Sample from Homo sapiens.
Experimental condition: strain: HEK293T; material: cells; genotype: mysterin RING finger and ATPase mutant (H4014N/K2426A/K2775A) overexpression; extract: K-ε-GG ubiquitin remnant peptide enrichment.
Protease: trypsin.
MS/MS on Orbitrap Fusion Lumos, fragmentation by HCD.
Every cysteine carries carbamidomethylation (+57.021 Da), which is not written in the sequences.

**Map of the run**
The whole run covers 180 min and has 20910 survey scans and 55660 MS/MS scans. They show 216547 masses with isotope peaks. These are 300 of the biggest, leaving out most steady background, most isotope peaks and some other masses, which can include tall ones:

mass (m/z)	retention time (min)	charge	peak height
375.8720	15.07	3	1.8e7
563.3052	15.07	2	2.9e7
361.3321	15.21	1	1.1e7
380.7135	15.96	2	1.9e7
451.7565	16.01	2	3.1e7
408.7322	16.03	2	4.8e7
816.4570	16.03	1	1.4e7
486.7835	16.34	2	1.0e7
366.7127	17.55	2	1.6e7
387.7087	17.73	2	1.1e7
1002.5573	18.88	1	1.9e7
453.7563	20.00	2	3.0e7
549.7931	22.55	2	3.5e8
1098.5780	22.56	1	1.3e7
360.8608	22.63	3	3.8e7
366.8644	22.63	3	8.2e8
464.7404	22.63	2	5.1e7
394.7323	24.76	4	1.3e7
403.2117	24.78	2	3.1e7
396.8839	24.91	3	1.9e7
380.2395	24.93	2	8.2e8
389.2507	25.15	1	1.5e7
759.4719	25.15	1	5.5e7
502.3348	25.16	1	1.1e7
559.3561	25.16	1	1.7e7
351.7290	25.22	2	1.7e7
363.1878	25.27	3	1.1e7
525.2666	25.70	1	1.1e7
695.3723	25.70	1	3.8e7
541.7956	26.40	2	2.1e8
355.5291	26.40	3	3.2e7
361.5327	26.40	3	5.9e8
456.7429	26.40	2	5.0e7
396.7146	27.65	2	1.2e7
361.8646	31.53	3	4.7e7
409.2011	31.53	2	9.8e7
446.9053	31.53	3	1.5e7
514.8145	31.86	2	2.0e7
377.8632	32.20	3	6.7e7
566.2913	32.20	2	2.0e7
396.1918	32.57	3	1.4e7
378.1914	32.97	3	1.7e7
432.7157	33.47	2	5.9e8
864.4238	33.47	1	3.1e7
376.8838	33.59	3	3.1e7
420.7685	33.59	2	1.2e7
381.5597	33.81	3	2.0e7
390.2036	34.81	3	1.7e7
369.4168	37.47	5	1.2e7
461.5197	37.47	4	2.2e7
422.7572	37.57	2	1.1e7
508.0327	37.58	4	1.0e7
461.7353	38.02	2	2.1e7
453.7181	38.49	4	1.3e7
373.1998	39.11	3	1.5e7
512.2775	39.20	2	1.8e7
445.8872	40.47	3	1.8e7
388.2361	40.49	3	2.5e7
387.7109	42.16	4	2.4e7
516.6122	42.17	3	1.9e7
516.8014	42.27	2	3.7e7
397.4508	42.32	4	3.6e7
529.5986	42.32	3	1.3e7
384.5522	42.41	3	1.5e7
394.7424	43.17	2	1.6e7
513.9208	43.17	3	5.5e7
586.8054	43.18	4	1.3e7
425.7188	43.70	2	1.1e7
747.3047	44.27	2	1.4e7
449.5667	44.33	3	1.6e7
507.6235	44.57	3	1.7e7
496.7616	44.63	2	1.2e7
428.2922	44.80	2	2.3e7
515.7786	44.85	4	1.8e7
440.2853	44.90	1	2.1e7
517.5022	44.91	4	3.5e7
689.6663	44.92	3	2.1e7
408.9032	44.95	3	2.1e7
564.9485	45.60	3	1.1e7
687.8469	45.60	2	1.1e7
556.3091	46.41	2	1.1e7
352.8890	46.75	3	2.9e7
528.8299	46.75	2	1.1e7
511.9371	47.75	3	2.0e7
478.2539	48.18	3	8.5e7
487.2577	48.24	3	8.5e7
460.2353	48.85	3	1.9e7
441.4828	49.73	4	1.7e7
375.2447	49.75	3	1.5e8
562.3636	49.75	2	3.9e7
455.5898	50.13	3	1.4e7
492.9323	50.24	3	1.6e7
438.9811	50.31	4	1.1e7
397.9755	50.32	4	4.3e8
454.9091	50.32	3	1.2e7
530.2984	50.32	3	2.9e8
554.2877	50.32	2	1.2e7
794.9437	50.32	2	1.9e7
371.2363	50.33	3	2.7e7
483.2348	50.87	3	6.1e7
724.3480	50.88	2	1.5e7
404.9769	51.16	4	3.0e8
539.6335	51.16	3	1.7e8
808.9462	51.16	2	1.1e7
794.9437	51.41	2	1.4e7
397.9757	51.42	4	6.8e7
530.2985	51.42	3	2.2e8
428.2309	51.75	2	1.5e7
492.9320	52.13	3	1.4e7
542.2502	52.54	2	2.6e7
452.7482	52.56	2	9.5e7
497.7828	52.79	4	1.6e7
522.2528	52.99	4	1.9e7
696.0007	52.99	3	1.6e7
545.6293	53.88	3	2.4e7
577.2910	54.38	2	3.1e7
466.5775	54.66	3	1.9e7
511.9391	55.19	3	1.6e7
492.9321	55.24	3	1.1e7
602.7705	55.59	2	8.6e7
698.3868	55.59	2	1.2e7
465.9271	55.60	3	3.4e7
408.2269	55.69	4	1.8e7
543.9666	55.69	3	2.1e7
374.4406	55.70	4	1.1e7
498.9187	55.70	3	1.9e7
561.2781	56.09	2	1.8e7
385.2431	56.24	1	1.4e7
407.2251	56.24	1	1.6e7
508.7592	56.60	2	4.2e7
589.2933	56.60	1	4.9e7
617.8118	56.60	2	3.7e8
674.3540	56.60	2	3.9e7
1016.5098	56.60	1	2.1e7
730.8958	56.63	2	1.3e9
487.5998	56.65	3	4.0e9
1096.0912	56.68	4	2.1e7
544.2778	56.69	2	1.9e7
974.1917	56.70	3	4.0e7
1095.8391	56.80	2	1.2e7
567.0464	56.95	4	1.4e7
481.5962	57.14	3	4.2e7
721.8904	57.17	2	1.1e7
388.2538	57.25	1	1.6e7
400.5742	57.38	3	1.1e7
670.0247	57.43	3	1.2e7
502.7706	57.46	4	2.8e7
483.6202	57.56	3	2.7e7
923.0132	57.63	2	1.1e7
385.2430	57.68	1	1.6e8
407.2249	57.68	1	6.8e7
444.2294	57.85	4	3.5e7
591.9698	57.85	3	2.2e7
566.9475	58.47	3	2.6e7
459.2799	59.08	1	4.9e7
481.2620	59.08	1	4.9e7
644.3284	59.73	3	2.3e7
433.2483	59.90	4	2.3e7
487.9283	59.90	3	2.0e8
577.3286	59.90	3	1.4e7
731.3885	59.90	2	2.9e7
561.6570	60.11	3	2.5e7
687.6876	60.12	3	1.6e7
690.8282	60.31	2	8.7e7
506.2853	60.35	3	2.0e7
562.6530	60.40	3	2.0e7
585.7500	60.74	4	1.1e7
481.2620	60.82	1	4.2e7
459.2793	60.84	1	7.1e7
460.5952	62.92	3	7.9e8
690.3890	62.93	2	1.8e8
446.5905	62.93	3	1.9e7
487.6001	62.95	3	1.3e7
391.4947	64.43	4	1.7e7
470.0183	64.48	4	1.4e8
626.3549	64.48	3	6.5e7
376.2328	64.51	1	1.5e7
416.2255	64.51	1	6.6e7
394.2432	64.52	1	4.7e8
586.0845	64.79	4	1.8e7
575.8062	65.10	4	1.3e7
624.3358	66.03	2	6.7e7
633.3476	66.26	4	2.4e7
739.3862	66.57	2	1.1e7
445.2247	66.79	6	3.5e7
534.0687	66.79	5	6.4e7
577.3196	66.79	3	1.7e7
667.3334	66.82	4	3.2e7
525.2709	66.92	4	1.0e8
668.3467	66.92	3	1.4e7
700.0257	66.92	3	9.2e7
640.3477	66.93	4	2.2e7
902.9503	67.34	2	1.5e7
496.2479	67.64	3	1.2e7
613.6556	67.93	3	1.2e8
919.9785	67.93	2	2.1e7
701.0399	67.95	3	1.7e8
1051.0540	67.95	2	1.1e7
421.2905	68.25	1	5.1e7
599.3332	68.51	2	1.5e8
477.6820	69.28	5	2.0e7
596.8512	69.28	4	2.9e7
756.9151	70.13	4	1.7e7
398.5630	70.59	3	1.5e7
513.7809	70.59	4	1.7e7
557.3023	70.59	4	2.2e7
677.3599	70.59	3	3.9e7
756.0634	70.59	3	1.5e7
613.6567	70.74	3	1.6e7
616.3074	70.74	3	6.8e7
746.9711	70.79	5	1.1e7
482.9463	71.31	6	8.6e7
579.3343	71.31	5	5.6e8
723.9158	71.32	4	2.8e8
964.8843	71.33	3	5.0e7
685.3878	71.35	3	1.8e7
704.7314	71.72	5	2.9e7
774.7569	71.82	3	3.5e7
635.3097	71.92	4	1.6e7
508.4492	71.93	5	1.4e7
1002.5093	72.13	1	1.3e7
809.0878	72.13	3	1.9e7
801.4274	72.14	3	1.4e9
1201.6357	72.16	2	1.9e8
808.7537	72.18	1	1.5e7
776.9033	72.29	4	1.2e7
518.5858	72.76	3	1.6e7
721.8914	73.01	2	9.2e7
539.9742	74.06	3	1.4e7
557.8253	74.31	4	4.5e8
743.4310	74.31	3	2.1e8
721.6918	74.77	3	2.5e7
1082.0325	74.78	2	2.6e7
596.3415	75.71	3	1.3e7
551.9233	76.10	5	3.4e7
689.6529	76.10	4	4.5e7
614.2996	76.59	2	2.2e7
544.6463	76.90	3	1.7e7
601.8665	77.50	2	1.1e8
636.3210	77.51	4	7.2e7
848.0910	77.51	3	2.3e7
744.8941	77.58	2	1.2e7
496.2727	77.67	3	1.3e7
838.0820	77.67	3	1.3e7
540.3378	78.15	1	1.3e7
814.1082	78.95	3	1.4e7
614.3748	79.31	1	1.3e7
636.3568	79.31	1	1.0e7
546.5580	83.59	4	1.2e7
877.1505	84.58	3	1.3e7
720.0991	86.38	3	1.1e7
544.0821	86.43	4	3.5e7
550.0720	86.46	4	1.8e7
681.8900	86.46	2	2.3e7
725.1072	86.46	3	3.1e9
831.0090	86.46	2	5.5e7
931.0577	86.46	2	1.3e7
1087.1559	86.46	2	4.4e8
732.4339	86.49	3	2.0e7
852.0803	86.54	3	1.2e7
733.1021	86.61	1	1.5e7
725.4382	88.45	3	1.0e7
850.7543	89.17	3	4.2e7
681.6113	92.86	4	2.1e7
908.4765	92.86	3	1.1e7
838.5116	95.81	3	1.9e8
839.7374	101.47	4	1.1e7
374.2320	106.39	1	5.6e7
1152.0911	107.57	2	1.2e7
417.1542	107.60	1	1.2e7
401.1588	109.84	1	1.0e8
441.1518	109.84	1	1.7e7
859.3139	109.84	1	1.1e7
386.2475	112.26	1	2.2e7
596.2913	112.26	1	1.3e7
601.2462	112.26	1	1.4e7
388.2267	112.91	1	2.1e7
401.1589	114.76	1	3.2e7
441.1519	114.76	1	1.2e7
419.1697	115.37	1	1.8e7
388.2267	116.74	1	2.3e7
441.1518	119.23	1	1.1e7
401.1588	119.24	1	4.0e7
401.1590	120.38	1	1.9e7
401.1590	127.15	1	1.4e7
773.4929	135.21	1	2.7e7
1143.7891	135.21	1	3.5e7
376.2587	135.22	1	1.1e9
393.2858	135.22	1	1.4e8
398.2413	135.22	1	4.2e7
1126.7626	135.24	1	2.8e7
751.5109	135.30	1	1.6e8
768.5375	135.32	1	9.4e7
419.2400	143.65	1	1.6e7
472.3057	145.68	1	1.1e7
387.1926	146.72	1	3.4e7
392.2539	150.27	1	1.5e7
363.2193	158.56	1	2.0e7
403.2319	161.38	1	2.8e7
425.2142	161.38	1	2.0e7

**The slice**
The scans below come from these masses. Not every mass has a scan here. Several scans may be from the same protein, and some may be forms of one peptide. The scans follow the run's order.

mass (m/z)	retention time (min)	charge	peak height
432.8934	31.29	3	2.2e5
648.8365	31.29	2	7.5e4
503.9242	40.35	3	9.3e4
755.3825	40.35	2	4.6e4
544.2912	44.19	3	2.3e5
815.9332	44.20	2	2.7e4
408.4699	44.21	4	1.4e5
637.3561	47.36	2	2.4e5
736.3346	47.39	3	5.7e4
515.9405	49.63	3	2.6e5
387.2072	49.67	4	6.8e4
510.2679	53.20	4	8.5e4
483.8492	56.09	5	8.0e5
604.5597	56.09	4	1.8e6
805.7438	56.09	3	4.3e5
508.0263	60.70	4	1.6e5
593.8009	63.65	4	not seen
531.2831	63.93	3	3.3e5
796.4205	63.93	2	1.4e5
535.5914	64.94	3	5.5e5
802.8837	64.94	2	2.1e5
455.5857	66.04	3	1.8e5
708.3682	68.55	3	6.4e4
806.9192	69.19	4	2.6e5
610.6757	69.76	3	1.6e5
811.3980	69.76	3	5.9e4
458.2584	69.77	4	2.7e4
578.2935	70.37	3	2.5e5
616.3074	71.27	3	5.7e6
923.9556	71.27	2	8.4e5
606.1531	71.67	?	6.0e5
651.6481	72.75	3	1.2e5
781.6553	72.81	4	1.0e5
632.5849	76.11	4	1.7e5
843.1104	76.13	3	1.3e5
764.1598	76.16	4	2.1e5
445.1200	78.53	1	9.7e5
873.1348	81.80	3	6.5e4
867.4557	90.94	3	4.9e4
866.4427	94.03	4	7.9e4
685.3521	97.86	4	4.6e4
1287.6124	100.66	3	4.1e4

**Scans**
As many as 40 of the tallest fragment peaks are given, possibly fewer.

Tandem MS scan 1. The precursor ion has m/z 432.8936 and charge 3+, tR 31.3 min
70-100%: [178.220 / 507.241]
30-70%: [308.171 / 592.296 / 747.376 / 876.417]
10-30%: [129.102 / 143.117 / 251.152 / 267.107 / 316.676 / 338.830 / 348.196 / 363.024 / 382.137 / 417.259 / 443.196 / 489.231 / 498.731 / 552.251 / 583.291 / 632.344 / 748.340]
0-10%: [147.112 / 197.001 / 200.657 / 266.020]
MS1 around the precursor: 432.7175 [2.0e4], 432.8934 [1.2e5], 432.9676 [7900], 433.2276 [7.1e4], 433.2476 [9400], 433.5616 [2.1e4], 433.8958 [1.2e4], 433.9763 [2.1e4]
Peak labels:
y8^2: 507.241
y7: 876.417
y10^2: 592.296
y6: 747.376
GIH internal: 308.171
y5: 632.344
y1-18: 129.102
y3: 417.259
a2: 143.117
y5^2: 316.676
HE internal: 267.107
y8-17^2: 498.731
y10-18^2: 583.291
IH internal: 251.152
HED internal: 382.137
y1: 147.112
Match: LGIHEDSQNRK [confident]

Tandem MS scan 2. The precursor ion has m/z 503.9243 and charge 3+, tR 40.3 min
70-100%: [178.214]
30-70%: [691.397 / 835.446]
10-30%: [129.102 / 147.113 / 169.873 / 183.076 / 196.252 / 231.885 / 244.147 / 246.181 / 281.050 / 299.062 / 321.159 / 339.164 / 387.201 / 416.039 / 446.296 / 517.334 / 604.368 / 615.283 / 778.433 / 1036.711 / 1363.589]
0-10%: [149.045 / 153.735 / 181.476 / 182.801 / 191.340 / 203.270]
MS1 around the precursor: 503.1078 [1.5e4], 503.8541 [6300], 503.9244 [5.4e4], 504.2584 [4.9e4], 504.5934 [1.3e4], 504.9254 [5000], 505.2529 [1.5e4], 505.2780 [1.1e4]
Peak labels:
y9: 835.446
y7: 691.397
y6: 604.368
y8: 778.433
y4: 446.296
y2: 246.181
y5: 517.334
K[+114.0429]GS internal: 387.201
b2-18: 183.076
y1-18: 129.102
y1: 147.113
Match: EATMK[+114.0429]GSSSASIVK [confident]

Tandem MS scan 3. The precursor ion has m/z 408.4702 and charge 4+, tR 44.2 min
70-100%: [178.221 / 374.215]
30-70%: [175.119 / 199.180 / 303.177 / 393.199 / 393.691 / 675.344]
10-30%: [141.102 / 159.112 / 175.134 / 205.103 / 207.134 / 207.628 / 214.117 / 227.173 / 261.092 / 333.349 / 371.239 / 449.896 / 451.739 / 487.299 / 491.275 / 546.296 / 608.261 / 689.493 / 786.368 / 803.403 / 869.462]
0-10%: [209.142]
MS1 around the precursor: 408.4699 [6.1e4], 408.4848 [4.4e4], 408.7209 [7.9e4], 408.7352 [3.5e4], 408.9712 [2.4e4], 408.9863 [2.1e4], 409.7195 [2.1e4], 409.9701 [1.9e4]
Peak labels:
y1: 175.119
y6-17^2: 393.691
y5: 675.344
a2: 199.180
y6-18^2: 393.199
y6: 803.403
y4: 546.296
y3-17^2: 207.628
y7^2: 451.739
b2: 227.173
y6-17: 786.368
EM internal: 261.092
Match: LIK[+114.0429]EMVQEDQKR [confident]

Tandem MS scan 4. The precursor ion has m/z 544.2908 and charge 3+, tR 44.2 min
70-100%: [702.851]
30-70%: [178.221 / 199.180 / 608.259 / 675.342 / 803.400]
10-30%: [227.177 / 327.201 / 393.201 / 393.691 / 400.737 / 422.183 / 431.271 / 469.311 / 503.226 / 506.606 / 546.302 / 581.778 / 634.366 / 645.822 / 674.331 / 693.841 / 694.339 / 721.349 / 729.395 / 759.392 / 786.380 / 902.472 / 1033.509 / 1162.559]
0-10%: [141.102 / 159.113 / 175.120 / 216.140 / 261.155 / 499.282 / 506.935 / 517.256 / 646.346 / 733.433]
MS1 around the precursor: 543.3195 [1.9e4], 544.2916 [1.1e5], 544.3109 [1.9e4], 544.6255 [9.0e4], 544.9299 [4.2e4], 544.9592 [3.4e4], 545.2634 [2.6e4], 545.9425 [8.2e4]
Same neutral mass as scan 3, at another charge and at about the same time. Recurring here: that scan's b2, y1, y4, y5 and y6.
Peak labels:
y10^2: 702.851
a2: 199.180
y6: 803.400
y5: 675.342
y11^2: 759.392
y8: 1033.509
y9^2: 581.778
y7: 902.472
y4: 546.302
b5: 729.395
y3: 431.271
y6-17: 786.380
b2: 227.177
y6-17^2: 393.691
y6-18^2: 393.201
y10-17^2: 694.339
K[+114.0429]EM internal: 503.226
y9: 1162.559
b3: 469.311
y10-18^2: 693.841
y1: 175.120
y8^2: 517.256
y3^2: 216.140
Match: LIK[+114.0429]EMVQEDQKR [confident]

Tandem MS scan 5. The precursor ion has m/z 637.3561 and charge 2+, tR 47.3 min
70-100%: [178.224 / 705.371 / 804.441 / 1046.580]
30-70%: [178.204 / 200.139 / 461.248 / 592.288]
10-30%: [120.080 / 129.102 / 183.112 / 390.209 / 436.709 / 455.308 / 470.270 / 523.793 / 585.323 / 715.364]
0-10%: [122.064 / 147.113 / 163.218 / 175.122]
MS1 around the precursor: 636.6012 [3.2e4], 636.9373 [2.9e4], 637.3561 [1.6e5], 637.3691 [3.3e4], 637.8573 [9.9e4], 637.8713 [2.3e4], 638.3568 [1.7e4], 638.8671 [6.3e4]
Peak labels:
y7: 804.441
y6: 705.371
y8: 1046.580
y5: 592.288
a2: 200.139
y4: 461.248
y8^2: 523.793
b3: 470.270
y3: 390.209
y1: 175.122
Match: NIK[+114.0429]VIMATNR [possible] / NIK[+114.0429]VLMATNR [possible]
Mass alone cannot separate the I and L versions.

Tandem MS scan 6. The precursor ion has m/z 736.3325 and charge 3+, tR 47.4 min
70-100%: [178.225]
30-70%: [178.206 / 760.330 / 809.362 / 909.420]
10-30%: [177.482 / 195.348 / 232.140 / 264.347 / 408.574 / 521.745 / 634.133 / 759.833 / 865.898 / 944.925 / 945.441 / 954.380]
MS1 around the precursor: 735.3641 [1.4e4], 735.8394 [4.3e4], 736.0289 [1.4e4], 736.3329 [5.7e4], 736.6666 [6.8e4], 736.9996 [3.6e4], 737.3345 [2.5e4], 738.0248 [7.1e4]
Peak labels:
y15^2: 909.420
y13^2: 809.362
y12^2 M+1: 760.330
y12^2: 759.833
y16^2: 944.925
y8: 954.380
y14^2: 865.898
y2: 232.140
Match: GSSSASIVK[+114.0429]GQHEMSEMDGR [probable]

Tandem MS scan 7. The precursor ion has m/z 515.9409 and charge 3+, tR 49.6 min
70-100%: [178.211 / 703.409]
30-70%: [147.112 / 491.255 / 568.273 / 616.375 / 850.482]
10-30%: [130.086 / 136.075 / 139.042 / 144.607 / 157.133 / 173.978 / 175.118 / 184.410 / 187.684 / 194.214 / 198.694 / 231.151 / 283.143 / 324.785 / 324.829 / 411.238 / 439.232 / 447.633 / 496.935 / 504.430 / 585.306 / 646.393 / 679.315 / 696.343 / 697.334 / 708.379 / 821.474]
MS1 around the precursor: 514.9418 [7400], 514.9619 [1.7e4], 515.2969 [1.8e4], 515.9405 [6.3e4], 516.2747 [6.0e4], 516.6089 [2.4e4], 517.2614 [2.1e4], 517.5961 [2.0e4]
Peak labels:
y5: 703.409
y6: 850.482
y4: 616.375
y1: 147.112
b4: 568.273
b3: 439.232
immonium Y: 136.075
b5-17: 679.315
b5: 696.343
y1-17: 130.086
a3: 411.238
Match: KFYEQFSK[+114.0429]NIK [confident]

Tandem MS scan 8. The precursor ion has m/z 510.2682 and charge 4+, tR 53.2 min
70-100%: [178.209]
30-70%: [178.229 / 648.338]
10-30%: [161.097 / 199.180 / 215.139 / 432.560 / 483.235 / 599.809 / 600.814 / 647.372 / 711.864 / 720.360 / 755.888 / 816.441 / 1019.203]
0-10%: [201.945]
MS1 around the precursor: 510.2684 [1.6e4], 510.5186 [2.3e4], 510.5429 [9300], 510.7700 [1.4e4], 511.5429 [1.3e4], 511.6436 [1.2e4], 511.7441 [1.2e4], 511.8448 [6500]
Peak labels:
y10^2: 648.338
y10^3: 432.560
y12^2: 720.360
y9^2: 599.809
a2: 215.139
y13^2: 755.888
Match: IETALAGSPCLGHNK[+114.0429]LSR [possible]

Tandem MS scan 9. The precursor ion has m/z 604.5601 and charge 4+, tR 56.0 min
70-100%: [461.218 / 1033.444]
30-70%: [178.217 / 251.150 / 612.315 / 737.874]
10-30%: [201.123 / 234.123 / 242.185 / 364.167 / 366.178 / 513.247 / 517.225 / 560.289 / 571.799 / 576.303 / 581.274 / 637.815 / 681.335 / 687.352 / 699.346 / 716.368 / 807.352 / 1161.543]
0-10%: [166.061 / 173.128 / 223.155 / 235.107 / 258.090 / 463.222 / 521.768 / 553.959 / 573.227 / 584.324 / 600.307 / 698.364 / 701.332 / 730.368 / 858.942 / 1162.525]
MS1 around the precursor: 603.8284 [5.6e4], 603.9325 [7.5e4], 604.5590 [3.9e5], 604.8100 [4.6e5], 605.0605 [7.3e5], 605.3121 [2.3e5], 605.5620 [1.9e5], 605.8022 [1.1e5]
Peak labels:
y4: 461.218
y9: 1033.444
y13^2: 737.874
b5: 612.315
b2: 251.150
y10^2: 581.274
y12^2: 687.352
b4: 513.247
y9^2: 517.225
y11^2: 637.815
b3: 366.178
IK internal: 242.185
y3: 364.167
b6-18: 681.335
y10: 1161.543
y5: 560.289
b6: 699.346
TV internal: 201.123
y7: 807.352
TV-28 internal: 173.128
a2: 223.155
PC internal: 258.090
a5: 584.324
b8^2: 521.768
y14^2: 858.942
precursor-17^4: 600.307
Match: LHDFVSK[+114.0429]TVIKPESCVPCGK [confident]

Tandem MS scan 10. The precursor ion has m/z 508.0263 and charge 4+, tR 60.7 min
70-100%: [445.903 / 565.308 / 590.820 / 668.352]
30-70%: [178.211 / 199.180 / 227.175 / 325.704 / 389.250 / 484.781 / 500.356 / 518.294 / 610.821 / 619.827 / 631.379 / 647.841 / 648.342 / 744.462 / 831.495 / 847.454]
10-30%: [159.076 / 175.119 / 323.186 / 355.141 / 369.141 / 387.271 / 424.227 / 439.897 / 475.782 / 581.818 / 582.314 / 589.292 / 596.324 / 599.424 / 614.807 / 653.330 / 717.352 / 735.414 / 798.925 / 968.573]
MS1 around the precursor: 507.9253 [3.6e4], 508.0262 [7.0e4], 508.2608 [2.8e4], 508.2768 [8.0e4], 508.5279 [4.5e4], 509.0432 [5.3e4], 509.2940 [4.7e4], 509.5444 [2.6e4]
Peak labels:
y10^2: 590.820
y5: 631.379
y7: 831.495
y4: 518.294
y8^2: 484.781
y6: 744.462
y11^2 M+1: 648.342
y3: 389.250
y11^2: 647.841
y10-18^2: 581.818
y1: 175.119
y15^3: 596.324
b5: 735.414
Match: K[+114.0429]HLEINPDHSIIETLR [confident]

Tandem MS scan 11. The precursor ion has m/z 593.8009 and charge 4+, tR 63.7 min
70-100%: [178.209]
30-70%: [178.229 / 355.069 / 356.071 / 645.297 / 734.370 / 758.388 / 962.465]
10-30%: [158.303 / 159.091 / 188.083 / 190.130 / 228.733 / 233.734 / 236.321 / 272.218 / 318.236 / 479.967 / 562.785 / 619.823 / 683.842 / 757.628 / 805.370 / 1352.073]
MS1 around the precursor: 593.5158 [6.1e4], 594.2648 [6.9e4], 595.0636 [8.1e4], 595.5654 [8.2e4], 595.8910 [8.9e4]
Peak labels:
y12^2: 734.370
b5: 758.388
b4: 645.297
y11^2: 683.842
y9^2: 562.785
Match: K[+114.0429]CLELFTELAEDKENYKK [probable]

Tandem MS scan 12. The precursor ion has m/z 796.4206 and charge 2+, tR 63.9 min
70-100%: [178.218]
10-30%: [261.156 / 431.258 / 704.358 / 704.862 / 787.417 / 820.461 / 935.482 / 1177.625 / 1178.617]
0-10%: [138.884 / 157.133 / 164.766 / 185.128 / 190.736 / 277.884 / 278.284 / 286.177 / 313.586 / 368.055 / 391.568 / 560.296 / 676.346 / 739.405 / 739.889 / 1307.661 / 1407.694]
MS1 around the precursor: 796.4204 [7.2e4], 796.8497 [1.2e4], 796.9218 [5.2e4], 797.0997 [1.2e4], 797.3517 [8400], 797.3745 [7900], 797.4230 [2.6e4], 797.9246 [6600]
Peak labels:
y2: 261.156
y8: 935.482
y7: 820.461
precursor-18^2: 787.417
y4: 431.258
y11^2: 704.358
y9: 1177.625
y5: 560.296
a2: 157.133
y11: 1407.694
y12^2: 739.889
b2: 185.128
b3: 286.177
Match: IATEK[+114.0429]DFLEAVNK [confident]

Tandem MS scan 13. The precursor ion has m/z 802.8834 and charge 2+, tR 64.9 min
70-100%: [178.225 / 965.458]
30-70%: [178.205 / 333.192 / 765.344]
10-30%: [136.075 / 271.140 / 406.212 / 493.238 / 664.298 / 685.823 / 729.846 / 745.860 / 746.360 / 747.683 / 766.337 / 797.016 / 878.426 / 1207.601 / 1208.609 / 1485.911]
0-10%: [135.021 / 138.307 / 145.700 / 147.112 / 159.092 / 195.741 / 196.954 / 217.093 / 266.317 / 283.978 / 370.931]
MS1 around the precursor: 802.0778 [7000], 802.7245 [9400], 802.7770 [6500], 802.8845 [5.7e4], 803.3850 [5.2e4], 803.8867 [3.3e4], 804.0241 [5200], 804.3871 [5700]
Peak labels:
y8: 965.458
y6: 765.344
y2: 333.192
immonium Y: 136.075
y5: 664.298
y7: 878.426
y9 M+1: 1208.609
y9: 1207.601
y10^2: 685.823
YK[+114.0429] internal: 406.212
SYK[+114.0429] internal: 493.238
immonium W: 159.092
y1: 147.112
Match: FSYK[+114.0429]SITTDDWK [confident]

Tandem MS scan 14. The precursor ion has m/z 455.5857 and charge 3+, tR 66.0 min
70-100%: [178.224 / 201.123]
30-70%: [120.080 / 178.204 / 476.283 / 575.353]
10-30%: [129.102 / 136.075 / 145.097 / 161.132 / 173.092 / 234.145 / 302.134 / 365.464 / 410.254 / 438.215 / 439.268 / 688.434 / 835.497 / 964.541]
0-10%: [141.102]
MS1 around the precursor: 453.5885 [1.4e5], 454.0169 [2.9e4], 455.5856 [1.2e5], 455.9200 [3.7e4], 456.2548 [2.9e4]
Peak labels:
a2: 201.123
y4: 575.353
y3: 476.283
immonium F: 120.080
y5: 688.434
TA-28 internal: 145.097
TA internal: 173.092
y6: 835.497
TAE internal: 302.134
y7: 964.541
y1-18: 129.102
y2: 234.145
Match: DITAEFLVK[+114.0429]SK [confident]

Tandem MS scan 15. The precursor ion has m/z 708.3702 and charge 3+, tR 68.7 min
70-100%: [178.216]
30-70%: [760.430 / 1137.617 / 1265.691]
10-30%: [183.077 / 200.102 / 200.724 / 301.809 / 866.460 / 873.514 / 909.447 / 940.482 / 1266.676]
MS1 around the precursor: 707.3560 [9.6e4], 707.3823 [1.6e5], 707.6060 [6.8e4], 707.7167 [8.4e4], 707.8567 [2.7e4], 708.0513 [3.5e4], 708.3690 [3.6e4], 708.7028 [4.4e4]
Peak labels:
y5: 760.430
y8: 1137.617
y9: 1265.691
y6: 873.514
b2: 200.102
b2-17: 183.077
Match: AQQMTGAAVQTYLLEK[+114.0429]TR [probable]

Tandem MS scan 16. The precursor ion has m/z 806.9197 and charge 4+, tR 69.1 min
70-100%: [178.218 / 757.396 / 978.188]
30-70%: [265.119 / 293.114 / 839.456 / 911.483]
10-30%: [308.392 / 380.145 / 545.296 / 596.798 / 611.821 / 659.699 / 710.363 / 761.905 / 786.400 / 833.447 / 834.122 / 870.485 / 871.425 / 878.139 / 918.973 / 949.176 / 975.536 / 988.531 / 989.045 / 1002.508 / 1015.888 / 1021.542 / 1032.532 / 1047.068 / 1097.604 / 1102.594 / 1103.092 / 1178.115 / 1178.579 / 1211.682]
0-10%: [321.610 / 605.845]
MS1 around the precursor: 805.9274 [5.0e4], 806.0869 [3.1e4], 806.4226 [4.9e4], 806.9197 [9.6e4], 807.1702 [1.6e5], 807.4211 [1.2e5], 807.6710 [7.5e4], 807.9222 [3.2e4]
Peak labels:
y6: 757.396
y25^3: 978.188
a2: 265.119
b2: 293.114
y21^3: 839.456
y23^3: 911.483
y9: 1097.604
y18^2 M+1: 1103.092
y18^2: 1102.594
y7: 870.485
y24^3: 949.176
y16^2: 988.531
b3: 380.145
y10^2: 605.845
Match: YESLTDPSKLDSGK[+114.0429]ELHINLIPNKQDR [probable]

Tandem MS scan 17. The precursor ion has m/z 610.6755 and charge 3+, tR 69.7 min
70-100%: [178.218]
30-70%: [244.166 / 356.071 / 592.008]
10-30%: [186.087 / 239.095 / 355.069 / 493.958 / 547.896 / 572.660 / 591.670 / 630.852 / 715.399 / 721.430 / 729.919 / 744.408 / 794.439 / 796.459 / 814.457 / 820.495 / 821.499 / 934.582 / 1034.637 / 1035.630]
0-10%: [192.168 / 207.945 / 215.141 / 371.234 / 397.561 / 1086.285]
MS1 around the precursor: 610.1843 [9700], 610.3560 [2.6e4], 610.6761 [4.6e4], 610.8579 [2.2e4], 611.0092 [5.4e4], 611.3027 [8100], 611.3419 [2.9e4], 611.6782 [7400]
Peak labels:
y2: 244.166
y12^2: 729.919
y13^2: 794.439
y6^2: 371.234
Match: K[+114.0429]ELQTFIDRLEVPK [probable]

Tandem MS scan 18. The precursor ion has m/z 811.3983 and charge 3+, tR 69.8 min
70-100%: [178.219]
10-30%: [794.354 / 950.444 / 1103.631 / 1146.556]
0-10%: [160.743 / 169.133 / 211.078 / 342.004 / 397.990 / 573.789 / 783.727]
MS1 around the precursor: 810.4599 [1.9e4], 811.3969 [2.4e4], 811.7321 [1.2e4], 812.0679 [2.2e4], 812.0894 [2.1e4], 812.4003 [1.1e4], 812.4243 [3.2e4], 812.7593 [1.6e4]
Peak labels:
y10: 1146.556
y6: 794.354
y8: 950.444
y10^2: 573.789
Match: ELK[+114.0429]ESLQDTQPVGVLVDCCK [possible]

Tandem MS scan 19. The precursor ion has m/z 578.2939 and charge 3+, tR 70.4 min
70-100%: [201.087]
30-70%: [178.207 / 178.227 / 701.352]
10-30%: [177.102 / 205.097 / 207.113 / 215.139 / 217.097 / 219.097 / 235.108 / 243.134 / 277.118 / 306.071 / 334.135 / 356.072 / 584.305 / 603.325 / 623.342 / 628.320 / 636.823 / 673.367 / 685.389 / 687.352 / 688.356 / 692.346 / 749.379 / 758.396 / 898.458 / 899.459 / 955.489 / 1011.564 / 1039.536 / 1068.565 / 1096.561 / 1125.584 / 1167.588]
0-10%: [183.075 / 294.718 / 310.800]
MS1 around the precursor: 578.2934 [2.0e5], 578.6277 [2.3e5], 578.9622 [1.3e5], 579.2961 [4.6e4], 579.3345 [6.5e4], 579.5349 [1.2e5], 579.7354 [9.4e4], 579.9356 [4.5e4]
Peak labels:
y2-18: 201.087
b14^2: 701.352
b13^2: 636.823
b11: 1068.565
b14-18^2: 692.346
b12: 1125.584
b10: 955.489
b15-17^2: 749.379
b9: 898.458
b13-17^2: 628.320
y2: 219.097
Match: NFSAGGHKVGLGFELEA [probable]

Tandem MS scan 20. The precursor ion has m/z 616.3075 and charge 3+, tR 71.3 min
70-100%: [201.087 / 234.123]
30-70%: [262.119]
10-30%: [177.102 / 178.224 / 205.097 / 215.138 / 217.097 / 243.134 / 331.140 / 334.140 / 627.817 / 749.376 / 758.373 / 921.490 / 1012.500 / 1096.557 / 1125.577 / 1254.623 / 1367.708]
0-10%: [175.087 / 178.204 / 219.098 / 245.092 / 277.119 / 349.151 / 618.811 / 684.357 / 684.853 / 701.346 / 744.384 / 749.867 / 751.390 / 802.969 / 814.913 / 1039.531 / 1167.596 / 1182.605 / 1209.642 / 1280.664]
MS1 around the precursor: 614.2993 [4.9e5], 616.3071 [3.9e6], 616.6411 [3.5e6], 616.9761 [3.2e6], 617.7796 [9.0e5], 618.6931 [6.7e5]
Compared with scan 19, this peptide measures about 114.04 Da heavier. The peaks in common include scan 19's y2. Moved by the same mass, divided by the ion's charge: that scan's b9 to 1012.500, b11 to 1182.605, b14^2 to 758.373.
Peak labels:
a2: 234.123
y2-18: 201.087
b2: 262.119
EL internal: 243.134
b14^2: 758.373
GF-28 internal: 177.102
b3-18: 331.140
GF internal: 205.097
b9: 1012.500
GFE internal: 334.140
EL-28 internal: 215.138
y2: 219.098
b2-17: 245.092
b3: 349.151
FE internal: 277.119
b11: 1182.605
b15^2: 814.913
Match: NFSAGGHK[+114.0429]VGLGFELEA [probable]

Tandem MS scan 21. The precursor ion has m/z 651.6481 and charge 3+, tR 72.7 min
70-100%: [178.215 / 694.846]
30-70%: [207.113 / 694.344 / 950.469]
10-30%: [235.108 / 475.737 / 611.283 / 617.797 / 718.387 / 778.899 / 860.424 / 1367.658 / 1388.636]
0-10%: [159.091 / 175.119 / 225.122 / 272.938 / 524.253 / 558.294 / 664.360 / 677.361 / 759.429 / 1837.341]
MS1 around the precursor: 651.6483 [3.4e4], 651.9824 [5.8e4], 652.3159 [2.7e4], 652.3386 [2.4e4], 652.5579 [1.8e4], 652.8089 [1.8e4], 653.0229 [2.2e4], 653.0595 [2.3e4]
Peak labels:
y11^2 M+1: 694.846
y11^2: 694.344
a2: 207.113
y7: 950.469
b2: 235.108
y7^2: 475.737
y5: 611.283
y4: 524.253
y1: 175.119
immonium W: 159.091
Match: SFYPAPGPWPK[+114.0429]SFSDR [probable]

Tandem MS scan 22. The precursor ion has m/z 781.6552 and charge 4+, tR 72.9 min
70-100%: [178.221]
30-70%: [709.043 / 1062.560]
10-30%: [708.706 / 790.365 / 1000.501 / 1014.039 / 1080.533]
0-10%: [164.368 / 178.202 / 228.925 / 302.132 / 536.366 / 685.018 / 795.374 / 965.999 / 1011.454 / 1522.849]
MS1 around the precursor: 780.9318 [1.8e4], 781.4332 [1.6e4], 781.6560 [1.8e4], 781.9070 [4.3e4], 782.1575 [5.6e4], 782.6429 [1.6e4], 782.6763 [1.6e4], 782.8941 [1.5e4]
Peak labels:
y17^2: 1062.560
y17^3 M+1: 709.043
b7: 790.365
y16^2: 1014.039
y17^3: 708.706
b9: 1000.501
y8: 1011.454
Match: LPDDTTFPLPPPRPK[+114.0429]NVIFEDEEKSK [possible] / LPDDTTFPLPPPRPKNVIFEDEEK[+114.0429]SK [unlikely]
Positional isomers that this scan does not fully resolve.

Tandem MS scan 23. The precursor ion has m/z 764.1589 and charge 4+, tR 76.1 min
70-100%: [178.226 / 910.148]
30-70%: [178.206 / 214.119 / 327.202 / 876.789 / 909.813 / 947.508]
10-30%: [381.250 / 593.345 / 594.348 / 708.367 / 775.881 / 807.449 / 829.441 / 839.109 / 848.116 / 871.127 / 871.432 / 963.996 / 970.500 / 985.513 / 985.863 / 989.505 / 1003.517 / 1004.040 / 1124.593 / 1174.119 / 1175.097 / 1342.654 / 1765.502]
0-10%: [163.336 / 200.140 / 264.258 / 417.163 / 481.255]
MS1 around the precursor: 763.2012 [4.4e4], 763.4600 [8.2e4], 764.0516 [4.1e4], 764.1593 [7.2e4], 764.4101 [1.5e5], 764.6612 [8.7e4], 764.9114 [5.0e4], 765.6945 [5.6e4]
Peak labels:
y23^3 M+1: 910.148
y24^3: 947.508
b2: 214.119
y23^3: 909.813
y22^3: 876.789
b3: 327.202
y25^3: 985.513
y13^2: 775.881
y18^2: 1124.593
y6: 708.367
y19^2: 1174.119
y17^2: 1003.517
y11: 1342.654
y8: 970.500
y7: 871.432
y5: 593.345
Match: VNLVSGHVK[+114.0429]TQLIAHDKEVYDIAFSR [confident]

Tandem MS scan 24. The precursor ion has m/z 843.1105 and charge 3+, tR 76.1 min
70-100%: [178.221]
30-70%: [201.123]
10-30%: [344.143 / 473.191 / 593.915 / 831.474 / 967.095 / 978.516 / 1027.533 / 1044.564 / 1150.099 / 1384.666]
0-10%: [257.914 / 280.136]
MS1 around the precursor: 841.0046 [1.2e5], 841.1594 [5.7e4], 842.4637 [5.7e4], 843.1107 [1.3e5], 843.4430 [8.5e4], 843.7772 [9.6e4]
Peak labels:
a2: 201.123
y7: 831.474
y20^2: 1150.099
b4: 473.191
y9: 1044.564
b12: 1384.666
y9-17: 1027.533
b3: 344.143
y17^2: 978.516
Match: DLDEVLQTHSVFVNVSK[+114.0429]GQVAK [probable]

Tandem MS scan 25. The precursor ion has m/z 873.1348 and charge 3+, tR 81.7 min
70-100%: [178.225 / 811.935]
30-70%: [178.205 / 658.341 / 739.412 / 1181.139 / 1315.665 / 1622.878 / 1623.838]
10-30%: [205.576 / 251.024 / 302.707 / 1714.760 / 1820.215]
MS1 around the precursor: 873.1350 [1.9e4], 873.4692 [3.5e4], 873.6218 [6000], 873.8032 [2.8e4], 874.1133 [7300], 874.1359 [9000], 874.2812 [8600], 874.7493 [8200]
Peak labels:
y13^2: 811.935
y13: 1622.878
y10^2: 658.341
y10: 1315.665
y20^2: 1181.139
Match: QQPPAVQFVPPLPEWK[+114.0429]TSAVQR [possible]

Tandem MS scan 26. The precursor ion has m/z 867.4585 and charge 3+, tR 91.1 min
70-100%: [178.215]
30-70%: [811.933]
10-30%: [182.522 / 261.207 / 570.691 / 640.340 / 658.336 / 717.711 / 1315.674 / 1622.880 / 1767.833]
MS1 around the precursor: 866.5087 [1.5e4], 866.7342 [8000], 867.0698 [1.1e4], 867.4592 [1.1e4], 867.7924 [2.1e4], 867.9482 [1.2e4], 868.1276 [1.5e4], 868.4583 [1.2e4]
Peak labels:
y13^2: 811.933
y10^2: 658.336
y10: 1315.674
y13: 1622.880
Match: [-17.0265]-QQPPAVQFVPPLPEWK[+114.0429]TSAVQR [possible]

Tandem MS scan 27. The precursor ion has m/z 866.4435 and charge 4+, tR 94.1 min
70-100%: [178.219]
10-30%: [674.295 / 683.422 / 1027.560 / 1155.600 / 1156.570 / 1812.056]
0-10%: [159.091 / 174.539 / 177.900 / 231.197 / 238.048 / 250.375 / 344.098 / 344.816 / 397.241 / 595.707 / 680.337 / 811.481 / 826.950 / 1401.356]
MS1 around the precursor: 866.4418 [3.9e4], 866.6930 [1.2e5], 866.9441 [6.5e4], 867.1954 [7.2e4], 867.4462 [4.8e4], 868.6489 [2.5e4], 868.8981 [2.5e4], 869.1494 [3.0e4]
Peak labels:
y6: 683.422
y9: 1027.560
y10: 1155.600
b7: 674.295
y7: 811.481
PPALWD internal: 680.337
immonium W: 159.091
Match: ESDTGLAPPALWDLAADK[+114.0429]QTLQSEQPLQVAR [possible]

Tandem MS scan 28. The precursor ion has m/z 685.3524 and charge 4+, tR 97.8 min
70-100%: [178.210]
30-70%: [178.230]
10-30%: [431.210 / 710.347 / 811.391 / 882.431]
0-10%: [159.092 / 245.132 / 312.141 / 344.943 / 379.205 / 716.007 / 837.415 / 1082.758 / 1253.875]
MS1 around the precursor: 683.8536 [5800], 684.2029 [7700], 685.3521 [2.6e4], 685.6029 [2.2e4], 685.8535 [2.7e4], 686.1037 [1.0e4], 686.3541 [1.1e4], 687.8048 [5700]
Peak labels:
y7: 811.391
y6: 710.347
b3: 431.210
y8: 882.431
immonium W: 159.092
b2: 245.132
Match: LMWIPDTK[+114.0429]GVYPDLLATSGDYLR [possible]

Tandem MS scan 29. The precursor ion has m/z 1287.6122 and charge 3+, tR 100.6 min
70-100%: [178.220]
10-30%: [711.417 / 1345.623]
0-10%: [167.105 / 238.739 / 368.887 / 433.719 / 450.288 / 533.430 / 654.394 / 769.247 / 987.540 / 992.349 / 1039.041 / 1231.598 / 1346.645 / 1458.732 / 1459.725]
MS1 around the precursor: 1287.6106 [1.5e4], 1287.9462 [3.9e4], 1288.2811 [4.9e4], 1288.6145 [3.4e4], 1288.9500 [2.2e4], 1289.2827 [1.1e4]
Peak labels:
y7: 711.417
y12: 1345.623
y6: 654.394
y13 M+1: 1459.725
y11: 1231.598
y9: 987.540
y13: 1458.732
Match: ATNPLNK[+114.0429]ELDWASINGFCEQLNEDFEGPPLATR [possible]

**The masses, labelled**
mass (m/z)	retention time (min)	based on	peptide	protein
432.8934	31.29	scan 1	LGIHEDSQNRK	HSP90AA1
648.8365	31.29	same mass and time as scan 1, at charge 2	LGIHEDSQNRK	HSP90AA1
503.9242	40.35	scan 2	EATMK[+114.0429]GSSSASIVK	DSG2
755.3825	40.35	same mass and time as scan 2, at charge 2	EATMK[+114.0429]GSSSASIVK	DSG2
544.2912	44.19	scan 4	LIK[+114.0429]EMVQEDQKR	GGA1
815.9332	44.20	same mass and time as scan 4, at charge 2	LIK[+114.0429]EMVQEDQKR	GGA1
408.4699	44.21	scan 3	LIK[+114.0429]EMVQEDQKR	GGA1
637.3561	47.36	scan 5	NIK[+114.0429]VIMATNR (I or L uncertain)	PSMC2 (or a close relative)
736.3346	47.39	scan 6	GSSSASIVK[+114.0429]GQHEMSEMDGR	DSG2
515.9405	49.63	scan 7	KFYEQFSK[+114.0429]NIK	HSP90AA1
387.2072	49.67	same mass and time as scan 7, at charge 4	KFYEQFSK[+114.0429]NIK	HSP90AA1
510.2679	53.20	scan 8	IETALAGSPCLGHNK[+114.0429]LSR (uncertain)	MYO19, if the peptide is right
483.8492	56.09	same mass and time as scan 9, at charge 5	LHDFVSK[+114.0429]TVIKPESCVPCGK	RACGAP1
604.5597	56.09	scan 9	LHDFVSK[+114.0429]TVIKPESCVPCGK	RACGAP1
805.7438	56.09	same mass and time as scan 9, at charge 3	LHDFVSK[+114.0429]TVIKPESCVPCGK	RACGAP1
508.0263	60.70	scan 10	K[+114.0429]HLEINPDHSIIETLR	HSP90AA1
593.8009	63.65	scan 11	K[+114.0429]CLELFTELAEDKENYKK	HSP90AA1
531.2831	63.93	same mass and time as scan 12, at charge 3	IATEK[+114.0429]DFLEAVNK	PSMC2
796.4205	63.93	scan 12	IATEK[+114.0429]DFLEAVNK	PSMC2
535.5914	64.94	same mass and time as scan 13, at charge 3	FSYK[+114.0429]SITTDDWK	LTA4H
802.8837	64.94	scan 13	FSYK[+114.0429]SITTDDWK	LTA4H
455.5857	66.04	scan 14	DITAEFLVK[+114.0429]SK	KDM1A
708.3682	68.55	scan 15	AQQMTGAAVQTYLLEK[+114.0429]TR	MYO19
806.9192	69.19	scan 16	YESLTDPSKLDSGK[+114.0429]ELHINLIPNKQDR	HSP90AA1
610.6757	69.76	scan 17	K[+114.0429]ELQTFIDRLEVPK	MTCL3
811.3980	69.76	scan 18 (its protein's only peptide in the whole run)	ELK[+114.0429]ESLQDTQPVGVLVDCCK (uncertain)	NAT10, if the peptide is right (rests on one peptide)
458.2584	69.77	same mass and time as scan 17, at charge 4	K[+114.0429]ELQTFIDRLEVPK	MTCL3
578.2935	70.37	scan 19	NFSAGGHKVGLGFELEA	VDAC3
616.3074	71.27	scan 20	NFSAGGHK[+114.0429]VGLGFELEA	VDAC3
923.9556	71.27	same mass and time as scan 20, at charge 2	NFSAGGHK[+114.0429]VGLGFELEA	VDAC3
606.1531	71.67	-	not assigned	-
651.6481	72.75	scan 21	SFYPAPGPWPK[+114.0429]SFSDR	MTCL3
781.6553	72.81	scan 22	LPDDTTFPLPPPRPK[+114.0429]NVIFEDEEKSK (uncertain)	GGA1, if the peptide is right
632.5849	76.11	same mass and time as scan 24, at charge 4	DLDEVLQTHSVFVNVSK[+114.0429]GQVAK	SBDS
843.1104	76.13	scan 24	DLDEVLQTHSVFVNVSK[+114.0429]GQVAK	SBDS
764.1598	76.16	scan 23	VNLVSGHVK[+114.0429]TQLIAHDKEVYDIAFSR	DCAF7
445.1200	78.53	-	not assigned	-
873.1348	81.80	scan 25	QQPPAVQFVPPLPEWK[+114.0429]TSAVQR (uncertain)	KDM1A, if the peptide is right
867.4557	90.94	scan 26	[-17.0265]-QQPPAVQFVPPLPEWK[+114.0429]TSAVQR (uncertain)	KDM1A, if the peptide is right
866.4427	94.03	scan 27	ESDTGLAPPALWDLAADK[+114.0429]QTLQSEQPLQVAR (uncertain)	PSMC2, if the peptide is right
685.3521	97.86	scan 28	LMWIPDTK[+114.0429]GVYPDLLATSGDYLR (uncertain)	DCAF7, if the peptide is right
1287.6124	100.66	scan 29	ATNPLNK[+114.0429]ELDWASINGFCEQLNEDFEGPPLATR (uncertain)	GGA1, if the peptide is right

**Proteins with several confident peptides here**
- Scans 1, 7, 10, 11 and 16: 5 peptides of Heat shock protein HSP 90-alpha (HSP90AA1, P07900). These scans cover residues 61-87, 419-457 and 632-647 of its 732 residues.
- Scans 2 and 6: 2 peptides of Desmoglein-2 (DSG2, Q14126). These scans cover residues 693-717 of its 1118 residues.
- Scans 5 and 12: 2 peptides of 26S proteasome regulatory subunit 7 (PSMC2, P35998). These scans cover residues 314-323 and 403-415 of its 433 residues. 1 of the peptides could also come from a close relative. Scan 27 may belong here too.
- Scans 17 and 21: 2 peptides of Microtubule cross-linking factor 3 (MTCL3, Q5TF21). These scans cover residues 797-812 and 883-896 of its 947 residues.